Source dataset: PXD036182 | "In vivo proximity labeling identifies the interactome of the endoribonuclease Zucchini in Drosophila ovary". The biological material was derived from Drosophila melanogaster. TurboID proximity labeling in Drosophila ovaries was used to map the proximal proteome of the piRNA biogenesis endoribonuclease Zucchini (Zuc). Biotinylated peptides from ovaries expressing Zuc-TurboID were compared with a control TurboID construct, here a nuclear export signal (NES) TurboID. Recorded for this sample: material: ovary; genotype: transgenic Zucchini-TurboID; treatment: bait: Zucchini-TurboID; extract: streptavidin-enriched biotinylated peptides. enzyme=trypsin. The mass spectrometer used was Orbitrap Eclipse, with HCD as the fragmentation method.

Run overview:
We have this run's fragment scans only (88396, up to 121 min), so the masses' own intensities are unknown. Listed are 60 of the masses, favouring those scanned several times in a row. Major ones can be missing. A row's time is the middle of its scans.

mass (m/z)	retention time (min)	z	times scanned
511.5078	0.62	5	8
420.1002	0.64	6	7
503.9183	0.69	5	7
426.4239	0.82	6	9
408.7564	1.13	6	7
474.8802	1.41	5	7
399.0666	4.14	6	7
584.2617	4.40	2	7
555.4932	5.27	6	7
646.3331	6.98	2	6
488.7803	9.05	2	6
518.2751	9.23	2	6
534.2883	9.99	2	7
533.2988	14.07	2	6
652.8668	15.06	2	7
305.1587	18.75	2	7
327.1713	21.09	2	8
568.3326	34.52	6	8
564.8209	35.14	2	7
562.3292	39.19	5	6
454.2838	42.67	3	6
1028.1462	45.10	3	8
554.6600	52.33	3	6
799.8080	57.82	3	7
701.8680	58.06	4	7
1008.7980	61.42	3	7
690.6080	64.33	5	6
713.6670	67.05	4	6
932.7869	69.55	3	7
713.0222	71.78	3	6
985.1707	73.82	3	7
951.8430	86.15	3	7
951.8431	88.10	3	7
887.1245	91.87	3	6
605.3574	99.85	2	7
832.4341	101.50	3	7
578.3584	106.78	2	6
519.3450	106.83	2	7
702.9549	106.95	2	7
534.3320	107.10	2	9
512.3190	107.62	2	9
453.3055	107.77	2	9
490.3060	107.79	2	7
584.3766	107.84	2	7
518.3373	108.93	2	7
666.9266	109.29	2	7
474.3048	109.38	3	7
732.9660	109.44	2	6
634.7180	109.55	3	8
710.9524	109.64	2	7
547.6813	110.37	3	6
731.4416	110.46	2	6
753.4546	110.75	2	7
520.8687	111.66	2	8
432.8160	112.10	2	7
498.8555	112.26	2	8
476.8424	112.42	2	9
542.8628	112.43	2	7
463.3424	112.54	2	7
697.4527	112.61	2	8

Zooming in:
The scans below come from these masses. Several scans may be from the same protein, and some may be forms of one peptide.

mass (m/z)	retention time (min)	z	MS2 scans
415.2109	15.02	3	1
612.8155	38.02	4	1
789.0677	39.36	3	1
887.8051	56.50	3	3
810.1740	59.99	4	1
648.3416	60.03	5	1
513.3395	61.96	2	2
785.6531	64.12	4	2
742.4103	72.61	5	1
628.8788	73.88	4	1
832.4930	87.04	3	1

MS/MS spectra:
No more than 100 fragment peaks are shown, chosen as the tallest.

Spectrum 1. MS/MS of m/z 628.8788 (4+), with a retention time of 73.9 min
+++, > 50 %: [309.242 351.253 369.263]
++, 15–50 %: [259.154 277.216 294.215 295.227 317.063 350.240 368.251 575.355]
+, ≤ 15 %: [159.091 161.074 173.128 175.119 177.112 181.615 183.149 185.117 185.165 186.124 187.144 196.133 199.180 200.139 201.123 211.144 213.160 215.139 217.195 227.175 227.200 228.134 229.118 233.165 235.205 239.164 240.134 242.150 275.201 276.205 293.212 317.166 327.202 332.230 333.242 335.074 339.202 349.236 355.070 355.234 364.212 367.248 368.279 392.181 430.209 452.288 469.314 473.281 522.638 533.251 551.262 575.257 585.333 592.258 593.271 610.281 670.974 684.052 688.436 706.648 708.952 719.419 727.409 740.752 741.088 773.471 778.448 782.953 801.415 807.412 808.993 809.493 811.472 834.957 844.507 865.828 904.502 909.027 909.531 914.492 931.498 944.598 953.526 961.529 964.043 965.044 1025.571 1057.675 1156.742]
Top hit: QKVLVQEAAEFLVLKQIPAFIK [probable]
From: Protein clueless (clu, A1ZAB5)
Peak annotations: 575.355 (y5); 688.436 (y6); 944.598 (y8); 1057.675 (y9); 1156.742 (y10); 708.952 (y12 2+); 773.471 (y13 2+); 808.993 (y14 2+); 844.507 (y15 2+); 909.027 (y16 2+); 469.314 (b4); 964.043 (y17-H2O 2+); 240.134 (b2-NH3); 339.202 (b3-NH3); 452.288 (b4-NH3); 719.419 (b13-H2O 2+); 904.502 (b16-NH3 2+); 809.493 (y14 2+ isotope)

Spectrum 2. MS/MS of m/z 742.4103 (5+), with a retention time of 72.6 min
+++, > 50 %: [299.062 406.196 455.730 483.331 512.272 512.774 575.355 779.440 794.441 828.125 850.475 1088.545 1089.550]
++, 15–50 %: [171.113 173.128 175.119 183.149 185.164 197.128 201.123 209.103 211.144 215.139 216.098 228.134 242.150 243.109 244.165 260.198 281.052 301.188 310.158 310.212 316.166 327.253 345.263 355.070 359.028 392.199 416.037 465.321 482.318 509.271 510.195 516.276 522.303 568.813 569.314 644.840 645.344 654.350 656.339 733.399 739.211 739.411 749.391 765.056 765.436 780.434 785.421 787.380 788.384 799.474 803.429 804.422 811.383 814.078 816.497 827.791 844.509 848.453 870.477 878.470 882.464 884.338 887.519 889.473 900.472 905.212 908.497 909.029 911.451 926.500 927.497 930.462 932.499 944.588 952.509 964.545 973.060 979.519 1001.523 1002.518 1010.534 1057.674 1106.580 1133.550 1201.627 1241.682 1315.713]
Against scan 1, the neutral mass is about 1195.53 Da heavier. The peaks in common include scan 1's y5, y8, y9, y15 2+ and y16 2+.
Top hit: HADGEEGTSLAKQKVLVQEAAEFLVLKQIPAFIK [probable]
From: Protein clueless (clu, A1ZAB5)
Peak annotations: 260.198 (y2); 575.355 (y5); 816.497 (y7); 944.588 (y8); 1057.674 (y9); 844.509 (y15 2+); 909.029 (y16 2+); 973.060 (y17 2+); 209.103 (b2); 510.195 (b5); 884.338 (b9); 882.464 (b17 2+); 799.474 (y7-NH3); 964.545 (y17-NH3 2+)

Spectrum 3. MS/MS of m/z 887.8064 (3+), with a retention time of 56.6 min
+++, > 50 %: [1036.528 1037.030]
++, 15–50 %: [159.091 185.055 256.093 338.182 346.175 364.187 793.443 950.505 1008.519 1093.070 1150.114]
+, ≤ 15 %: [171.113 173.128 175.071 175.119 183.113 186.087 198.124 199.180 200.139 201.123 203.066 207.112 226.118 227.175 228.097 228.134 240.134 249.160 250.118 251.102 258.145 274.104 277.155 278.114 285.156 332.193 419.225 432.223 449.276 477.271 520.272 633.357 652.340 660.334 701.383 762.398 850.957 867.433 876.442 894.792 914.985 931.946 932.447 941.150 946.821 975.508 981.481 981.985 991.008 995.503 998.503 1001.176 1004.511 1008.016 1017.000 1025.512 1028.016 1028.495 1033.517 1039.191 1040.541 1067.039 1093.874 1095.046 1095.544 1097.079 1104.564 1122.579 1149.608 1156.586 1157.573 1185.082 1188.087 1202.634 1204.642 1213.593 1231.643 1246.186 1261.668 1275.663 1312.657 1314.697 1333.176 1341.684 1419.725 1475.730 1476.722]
Top hit: LSYLLGDAQDALAIQQRAVIMSER [probable]
From: Protein clueless (clu, A1ZAB5)
Peak annotations: 175.119 (y1); 701.383 (y12 2+); 793.443 (y14 2+); 850.957 (y15 2+); 914.985 (y16 2+); 950.505 (y17 2+); 1008.016 (y18 2+); 1036.528 (y19 2+); 1093.070 (y20 2+); 1149.608 (y21 2+); 201.123 (b2); 364.187 (b3); 477.271 (b4); 762.398 (b7); 1028.016 (y19-NH3 2+); 183.113 (b2-H2O); 346.175 (b3-H2O); 173.128 (a2); 449.276 (a4); 1008.519 (y18 2+ isotope); 1037.030 (y19 2+ isotope); 1150.114 (y21 2+ isotope)
Probably co-isolated: DSAYNYGVC[Carbamidomethyl]NSKIVALRFENQFVNEITSGQK [z=4] - 203.066 (b2); 274.104 (b3); 332.193 (y3); 419.225 (y4); 520.272 (y5); 633.357 (y6); 876.442 (y8); 975.508 (y9); 1122.579 (y10)

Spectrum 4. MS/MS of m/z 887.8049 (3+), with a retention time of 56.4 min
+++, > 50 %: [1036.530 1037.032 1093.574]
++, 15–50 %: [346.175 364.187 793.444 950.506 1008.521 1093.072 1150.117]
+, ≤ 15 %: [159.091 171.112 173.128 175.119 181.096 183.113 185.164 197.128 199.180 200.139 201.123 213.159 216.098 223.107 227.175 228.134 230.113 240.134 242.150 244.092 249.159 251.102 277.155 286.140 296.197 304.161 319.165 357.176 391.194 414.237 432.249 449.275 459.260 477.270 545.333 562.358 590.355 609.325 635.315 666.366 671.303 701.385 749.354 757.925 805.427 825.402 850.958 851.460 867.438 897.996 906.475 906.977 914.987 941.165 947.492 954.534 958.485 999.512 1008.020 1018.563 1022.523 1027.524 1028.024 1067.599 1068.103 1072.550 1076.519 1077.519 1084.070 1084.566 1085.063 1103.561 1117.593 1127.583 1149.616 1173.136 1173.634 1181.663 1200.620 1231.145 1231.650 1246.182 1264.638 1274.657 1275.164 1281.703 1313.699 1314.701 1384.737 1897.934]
The same precursor as scan 3 and at about the same time. The peaks in common include scan 3's y14 2+, y15 2+, y16 2+, y17 2+, y18 2+, y19 2+, y20 2+ and y21 2+.
Top hit: LSYLLGDAQDALAIQQRAVIMSER [secure]
From: Protein clueless (clu, A1ZAB5)
Peak annotations: 175.119 (y1); 304.161 (y2); 391.194 (y3); 635.315 (y5); 805.427 (y7); 609.325 (y10 2+); 701.385 (y12 2+); 757.925 (y13 2+); 793.444 (y14 2+); 850.958 (y15 2+); 914.987 (y16 2+); 950.506 (y17 2+); 1008.020 (y18 2+); 1036.530 (y19 2+); 1093.072 (y20 2+); 1149.616 (y21 2+); 1231.145 (y22 2+); 1274.657 (y23 2+); 201.123 (b2); 364.187 (b3); 477.270 (b4); 590.355 (b5); 1076.519 (b10); 1072.550 (y9-NH3); 1200.620 (y10-NH3); 1384.737 (y12-NH3); 906.475 (y16-NH3 2+); 999.512 (y18-NH3 2+); 1027.524 (y19-H2O 2+); 1028.024 (y19-NH3 2+); 1084.070 (y20-H2O 2+); 1084.566 (y20-NH3 2+); 183.113 (b2-H2O); 346.175 (b3-H2O); 459.260 (b4-H2O); 173.128 (a2); 449.275 (a4); 562.358 (a5); 171.112 (int LG); 185.164 (int VI-CO); 199.180 (int LL-CO); 213.159 (int VI); 216.098 (int QD-CO); 223.107 (int SY-CO); 227.175 (int LL); 242.150 (int IQ); 244.092 (int QD); 249.159 (int YL-CO); 251.102 (int SY); 277.155 (int YL); 286.140 (int LGD); 357.176 (int LGDA); 851.460 (y15 2+ isotope); 906.977 (y16-NH3 2+ isotope); 1008.521 (y18 2+ isotope); 1037.032 (y19 2+ isotope); 1077.519 (b10 isotope); 1085.063 (y20-NH3 2+ isotope); 1093.574 (y20 2+ isotope); 1150.117 (y21 2+ isotope); 1231.650 (y22 2+ isotope); 1275.164 (y23 2+ isotope)

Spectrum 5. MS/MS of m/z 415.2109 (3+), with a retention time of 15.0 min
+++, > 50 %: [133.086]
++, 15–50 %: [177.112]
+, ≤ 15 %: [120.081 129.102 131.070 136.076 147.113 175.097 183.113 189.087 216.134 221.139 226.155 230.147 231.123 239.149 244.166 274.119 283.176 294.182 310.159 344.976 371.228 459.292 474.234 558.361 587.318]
Top hit: unidentified

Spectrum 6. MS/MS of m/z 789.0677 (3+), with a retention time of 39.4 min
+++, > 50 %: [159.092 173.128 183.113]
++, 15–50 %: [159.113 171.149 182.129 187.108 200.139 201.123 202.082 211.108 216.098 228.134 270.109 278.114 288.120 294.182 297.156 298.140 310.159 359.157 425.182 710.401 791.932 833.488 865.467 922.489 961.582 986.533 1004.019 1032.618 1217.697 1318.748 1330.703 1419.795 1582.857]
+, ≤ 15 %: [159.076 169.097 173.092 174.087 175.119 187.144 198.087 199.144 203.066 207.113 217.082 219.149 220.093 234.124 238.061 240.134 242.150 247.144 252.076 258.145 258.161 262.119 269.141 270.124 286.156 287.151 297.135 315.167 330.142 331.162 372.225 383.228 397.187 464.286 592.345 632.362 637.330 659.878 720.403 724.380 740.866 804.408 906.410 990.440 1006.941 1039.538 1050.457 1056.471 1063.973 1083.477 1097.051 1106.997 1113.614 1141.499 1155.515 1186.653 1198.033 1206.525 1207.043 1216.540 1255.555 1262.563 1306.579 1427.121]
Top hit: ATDAYNFYTTGQAKIQQGLFK [secure]
From: Protein clueless (clu, A1ZAB5)
Peak annotations: 294.182 (y2); 464.286 (y4); 592.345 (y5); 720.403 (y6); 833.488 (y7); 961.582 (y8); 1032.618 (y9); 1217.697 (y11); 1318.748 (y12); 659.878 (y12 2+); 1419.795 (y13); 710.401 (y13 2+); 1582.857 (y14); 791.932 (y14 2+); 865.467 (y15 2+); 922.489 (y16 2+); 1004.019 (y17 2+); 1039.538 (y18 2+); 1097.051 (y19 2+); 173.092 (b2); 288.120 (b3); 359.157 (b4); 270.109 (b3-H2O); 331.162 (a4); 425.182 (int YNF)

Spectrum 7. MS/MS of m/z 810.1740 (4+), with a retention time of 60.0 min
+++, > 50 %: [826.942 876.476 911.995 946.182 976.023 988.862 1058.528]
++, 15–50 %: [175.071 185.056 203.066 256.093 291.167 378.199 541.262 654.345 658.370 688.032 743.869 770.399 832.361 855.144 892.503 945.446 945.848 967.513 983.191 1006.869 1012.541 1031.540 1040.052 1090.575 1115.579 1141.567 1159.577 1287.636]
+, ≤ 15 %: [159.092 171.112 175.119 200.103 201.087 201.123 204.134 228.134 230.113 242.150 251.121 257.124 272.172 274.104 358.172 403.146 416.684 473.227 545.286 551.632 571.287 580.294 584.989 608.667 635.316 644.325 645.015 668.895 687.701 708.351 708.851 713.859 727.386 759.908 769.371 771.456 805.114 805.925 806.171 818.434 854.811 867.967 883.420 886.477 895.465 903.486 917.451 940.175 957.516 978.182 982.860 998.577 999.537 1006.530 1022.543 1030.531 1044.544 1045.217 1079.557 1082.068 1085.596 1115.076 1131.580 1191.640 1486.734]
Top hit: DSAEC[Carbamidomethyl]LRLLTQQAVLLQRKMNDIYSSGK [secure]
From: Protein clueless (clu, A1ZAB5)
Peak annotations: 204.134 (y2); 291.167 (y3); 378.199 (y4); 541.262 (y5); 654.345 (y6); 769.371 (y7); 883.420 (y8); 713.859 (y12 2+); 770.399 (y13 2+); 826.942 (y14 2+); 551.632 (y14 3+); 876.476 (y15 2+); 911.995 (y16 2+); 976.023 (y17 2+); 1040.052 (y18 2+); 1090.575 (y19 2+); 727.386 (y19 3+); 854.811 (y22 3+); 892.503 (y23 3+); 945.848 (y24 3+); 988.862 (y25 3+); 1012.541 (y26 3+); 203.066 (b2); 274.104 (b3); 403.146 (b4); 832.361 (b7); 416.684 (b7 2+); 945.446 (b8); 473.227 (b8 2+); 1058.528 (b9); 1159.577 (b10); 580.294 (b10 2+); 1287.636 (b11); 644.325 (b11 2+); 708.351 (b12 2+); 1486.734 (b13); 743.869 (b13 2+); 818.434 (y14-NH3 2+); 867.967 (y15-NH3 2+); 903.486 (y16-NH3 2+); 967.513 (y17-NH3 2+); 1031.540 (y18-NH3 2+); 1082.068 (y19-NH3 2+); 185.056 (b2-H2O); 256.093 (b3-H2O); 1141.567 (b10-H2O); 571.287 (b10-H2O 2+); 635.316 (b11-H2O 2+); 175.071 (a2); 917.451 (a8); 1030.531 (a9); 1131.580 (a10); 171.112 (int AV); 200.103 (int QA); 201.087 (int AE); 230.113 (int TQ); 242.150 (int LQ); 257.124 (int QQ); 358.172 (int TQQ); 708.851 (b12 2+ isotope); 855.144 (y22 3+ isotope); 946.182 (y24 3+ isotope)

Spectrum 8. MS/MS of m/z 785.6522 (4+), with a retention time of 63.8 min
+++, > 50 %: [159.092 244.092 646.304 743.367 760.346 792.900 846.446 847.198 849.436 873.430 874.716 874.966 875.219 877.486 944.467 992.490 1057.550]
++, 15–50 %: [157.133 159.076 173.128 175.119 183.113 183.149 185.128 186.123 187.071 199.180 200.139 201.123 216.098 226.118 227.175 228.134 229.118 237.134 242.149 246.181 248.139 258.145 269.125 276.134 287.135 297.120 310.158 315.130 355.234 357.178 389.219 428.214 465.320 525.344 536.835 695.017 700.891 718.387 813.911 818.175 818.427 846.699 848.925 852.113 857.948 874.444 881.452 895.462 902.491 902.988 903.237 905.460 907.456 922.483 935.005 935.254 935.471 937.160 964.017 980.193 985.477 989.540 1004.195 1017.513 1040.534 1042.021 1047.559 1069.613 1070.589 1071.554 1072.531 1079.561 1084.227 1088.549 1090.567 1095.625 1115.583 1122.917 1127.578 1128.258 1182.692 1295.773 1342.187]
Top hit: VHGDFVTAATRGAMAVIDGNVLAINPGEDTK [probable]
From: Protein clueless (clu, A1ZAB5)
Peak annotations: 646.304 (y6); 760.346 (y7); 873.430 (y8); 944.467 (y9); 1057.550 (y10); 237.134 (b2); 743.367 (b15 2+); 792.900 (b16 2+); 849.436 (b17 2+); 935.471 (b19 2+); 992.490 (b20 2+); 1042.021 (b21 2+); 695.017 (b21 3+); 428.214 (y8-H2O 2+); 1040.534 (y10-NH3); 269.125 (int NPG)

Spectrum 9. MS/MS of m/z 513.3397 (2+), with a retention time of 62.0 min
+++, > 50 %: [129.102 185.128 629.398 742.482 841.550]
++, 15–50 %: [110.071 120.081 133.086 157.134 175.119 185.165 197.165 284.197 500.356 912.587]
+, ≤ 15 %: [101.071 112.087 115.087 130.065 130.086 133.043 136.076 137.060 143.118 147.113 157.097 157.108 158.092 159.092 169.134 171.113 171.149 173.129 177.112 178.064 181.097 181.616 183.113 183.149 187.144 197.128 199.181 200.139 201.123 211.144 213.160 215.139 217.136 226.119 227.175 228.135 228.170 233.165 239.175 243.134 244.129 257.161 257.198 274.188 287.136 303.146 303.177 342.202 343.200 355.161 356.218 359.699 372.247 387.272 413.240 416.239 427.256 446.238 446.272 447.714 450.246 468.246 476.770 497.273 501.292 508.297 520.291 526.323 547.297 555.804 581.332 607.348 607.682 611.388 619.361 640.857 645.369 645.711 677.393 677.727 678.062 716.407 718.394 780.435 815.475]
Top hit: IAVLELIVR [secure]
From: Protein clueless (clu, A1ZAB5)
Peak annotations: 175.119 (y1); 274.188 (y2); 387.272 (y3); 500.356 (y4); 629.398 (y5); 742.482 (y6); 841.550 (y7); 912.587 (y8); 185.128 (b2); 284.197 (b3); 526.323 (b5); 157.108 (y1-H2O); 158.092 (y1-NH3); 257.161 (y2-NH3); 611.388 (y5-H2O); 157.134 (a2); 143.118 (int AV-CO); 171.113 (int AV); 185.165 (int VL-CO); 199.181 (int LI-CO); 213.160 (int VL); 215.139 (int LE-CO); 227.175 (int LI); 243.134 (int LE); 342.202 (int VLE); 356.218 (int LEL); 413.240 (int AVLE); 112.087 (imm. R-NH3)

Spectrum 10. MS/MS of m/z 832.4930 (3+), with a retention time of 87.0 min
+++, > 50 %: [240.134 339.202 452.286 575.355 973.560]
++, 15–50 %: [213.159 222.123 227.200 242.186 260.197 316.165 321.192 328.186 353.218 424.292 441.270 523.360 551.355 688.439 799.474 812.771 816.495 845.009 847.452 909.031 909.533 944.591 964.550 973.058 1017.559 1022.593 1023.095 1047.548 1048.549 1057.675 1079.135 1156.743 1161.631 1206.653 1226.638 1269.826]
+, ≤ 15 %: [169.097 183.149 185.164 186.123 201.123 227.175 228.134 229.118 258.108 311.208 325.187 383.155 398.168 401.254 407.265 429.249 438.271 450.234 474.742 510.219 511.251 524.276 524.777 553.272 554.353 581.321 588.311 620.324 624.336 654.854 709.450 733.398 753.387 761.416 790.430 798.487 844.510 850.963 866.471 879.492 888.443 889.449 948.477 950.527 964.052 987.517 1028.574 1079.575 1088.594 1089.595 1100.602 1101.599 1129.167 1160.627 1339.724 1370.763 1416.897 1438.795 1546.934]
Relative to scan 1, this peptide measures about 17.03 Da lighter. Recurring here: that scan's y5, y6, y8, y9, y10, y15 2+ and y16 2+. Moved by the same mass: that scan's b4 to 452.286.
Top hit: [Gln->pyro-Glu]-QKVLVQEAAEFLVLKQIPAFIK [secure]
From: Protein clueless (clu, A1ZAB5)
Peak annotations: 260.197 (y2); 407.265 (y3); 575.355 (y5); 688.439 (y6); 816.495 (y7); 944.591 (y8); 1057.675 (y9); 1156.743 (y10); 1269.826 (y11); 1416.897 (y12); 844.510 (y15 2+); 909.031 (y16 2+); 973.058 (y17 2+); 1022.593 (y18 2+); 1079.135 (y19 2+); 240.134 (b2); 339.202 (b3); 452.286 (b4); 551.355 (b5); 879.492 (b8); 950.527 (b9); 1079.575 (b10); 1226.638 (b11); 1339.724 (b12); 1438.795 (b13); 242.186 (y2-H2O); 799.474 (y7-NH3); 964.052 (y17-H2O 2+); 964.550 (y17-NH3 2+); 222.123 (b2-H2O); 321.192 (b3-H2O); 311.208 (a3); 424.292 (a4); 523.360 (a5); 169.097 (int PA); 185.164 (int VL-CO); 213.159 (int VL); 228.134 (int VQ); 258.108 (int QE); 316.165 (int PAF); 429.249 (int IPAF); 845.009 (y15 2+ isotope); 909.533 (y16 2+ isotope); 973.560 (y17 2+ isotope)

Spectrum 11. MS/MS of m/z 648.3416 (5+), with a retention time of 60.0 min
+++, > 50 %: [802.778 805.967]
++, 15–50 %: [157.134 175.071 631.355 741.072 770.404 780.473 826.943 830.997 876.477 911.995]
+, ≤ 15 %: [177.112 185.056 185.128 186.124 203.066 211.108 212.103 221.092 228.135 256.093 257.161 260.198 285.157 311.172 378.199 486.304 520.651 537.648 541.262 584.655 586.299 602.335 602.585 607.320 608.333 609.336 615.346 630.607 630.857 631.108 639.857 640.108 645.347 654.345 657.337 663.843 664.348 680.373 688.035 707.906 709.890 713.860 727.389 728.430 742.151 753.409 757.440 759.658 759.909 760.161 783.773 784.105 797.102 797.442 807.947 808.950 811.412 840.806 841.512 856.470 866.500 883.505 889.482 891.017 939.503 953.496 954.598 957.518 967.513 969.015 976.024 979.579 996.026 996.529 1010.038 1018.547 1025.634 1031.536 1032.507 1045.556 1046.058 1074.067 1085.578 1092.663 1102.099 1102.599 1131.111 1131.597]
Same neutral mass as scan 7, at another charge and at about the same time. Recurring here: that scan's y6, y12 2+, y13 2+, y14 2+, y15 2+, y16 2+, y17 2+ and y19 3+.
Top hit: DSAEC[Carbamidomethyl]LRLLTQQAVLLQRKMNDIYSSGK [probable]
From: Protein clueless (clu, A1ZAB5)
Peak annotations: 378.199 (y4); 541.262 (y5); 654.345 (y6); 713.860 (y12 2+); 770.404 (y13 2+); 826.943 (y14 2+); 876.477 (y15 2+); 584.655 (y15 3+); 911.995 (y16 2+); 608.333 (y16 3+); 976.024 (y17 2+); 727.389 (y19 3+); 802.778 (y21 3+); 203.066 (b2); 186.124 (y2-H2O); 967.513 (y17-NH3 2+); 1031.536 (y18-NH3 2+); 185.056 (b2-H2O); 256.093 (b3-H2O); 175.071 (a2)

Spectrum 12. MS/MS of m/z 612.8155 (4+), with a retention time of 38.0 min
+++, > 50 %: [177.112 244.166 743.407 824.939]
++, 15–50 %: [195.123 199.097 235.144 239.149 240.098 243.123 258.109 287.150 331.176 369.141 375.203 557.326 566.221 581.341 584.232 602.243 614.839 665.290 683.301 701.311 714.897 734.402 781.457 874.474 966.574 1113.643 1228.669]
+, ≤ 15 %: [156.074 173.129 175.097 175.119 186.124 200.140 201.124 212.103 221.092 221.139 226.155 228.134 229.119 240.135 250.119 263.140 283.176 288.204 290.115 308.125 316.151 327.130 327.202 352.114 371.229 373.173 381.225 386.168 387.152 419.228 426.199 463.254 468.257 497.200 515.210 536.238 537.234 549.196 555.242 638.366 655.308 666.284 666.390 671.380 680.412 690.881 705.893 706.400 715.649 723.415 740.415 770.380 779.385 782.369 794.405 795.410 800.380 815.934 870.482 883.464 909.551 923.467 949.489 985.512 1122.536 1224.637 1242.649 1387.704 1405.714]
Top hit: EQEQSVVYGSIDFGKTVLSHPK [secure]
From: Protein clueless (clu, A1ZAB5)
Peak annotations: 244.166 (y2); 381.225 (y3); 468.257 (y4); 581.341 (y5); 680.412 (y6); 781.457 (y7); 909.551 (y8); 966.574 (y9); 1113.643 (y10); 557.326 (y10 2+); 1228.669 (y11); 614.839 (y11 2+); 671.380 (y12 2+); 714.897 (y13 2+); 743.407 (y14 2+); 824.939 (y15 2+); 874.474 (y16 2+); 258.109 (b2); 387.152 (b3); 515.210 (b4); 602.243 (b5); 701.311 (b6); 800.380 (b7); 226.155 (y2-H2O); 705.893 (y13-H2O 2+); 734.402 (y14-H2O 2+); 815.934 (y15-H2O 2+); 240.098 (b2-H2O); 369.141 (b3-H2O); 497.200 (b4-H2O); 584.232 (b5-H2O); 683.301 (b6-H2O); 782.369 (b7-H2O); 173.129 (int SI-CO); 186.124 (int GK); 201.124 (int SI); 221.092 (int YG); 229.119 (int ID); 235.144 (int VY-CO); 263.140 (int VY); 290.115 (int YGS-H2O); 308.125 (int YGS); 316.151 (int SID); 373.173 (int GSID); 386.168 (int QEQ); 419.228 (int VVYG); 706.400 (y13-H2O 2+ isotope)

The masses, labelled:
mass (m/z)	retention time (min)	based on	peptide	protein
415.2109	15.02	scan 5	unknown	-
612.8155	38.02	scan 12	EQEQSVVYGSIDFGKTVLSHPK	clu
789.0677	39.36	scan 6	ATDAYNFYTTGQAKIQQGLFK	clu
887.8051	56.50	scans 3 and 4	LSYLLGDAQDALAIQQRAVIMSER	clu
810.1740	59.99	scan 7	DSAEC[Carbamidomethyl]LRLLTQQAVLLQRKMNDIYSSGK	clu
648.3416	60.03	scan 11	DSAEC[Carbamidomethyl]LRLLTQQAVLLQRKMNDIYSSGK	clu
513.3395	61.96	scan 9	IAVLELIVR	clu
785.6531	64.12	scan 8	VHGDFVTAATRGAMAVIDGNVLAINPGEDTK	clu
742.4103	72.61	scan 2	HADGEEGTSLAKQKVLVQEAAEFLVLKQIPAFIK	clu
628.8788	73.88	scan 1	QKVLVQEAAEFLVLKQIPAFIK	clu
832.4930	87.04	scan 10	[Gln->pyro-Glu]-QKVLVQEAAEFLVLKQIPAFIK	clu

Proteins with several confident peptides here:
- Scans 1, 2, 3, 4, 6, 7, 8, 9, 10, 11 and 12: 8 peptides of Protein clueless (clu, A1ZAB5). These scans cover residues 474-504, 584-605, 831-864, 912-920, 1100-1120, 1154-1177 and 1314-1341 of its 1448 residues.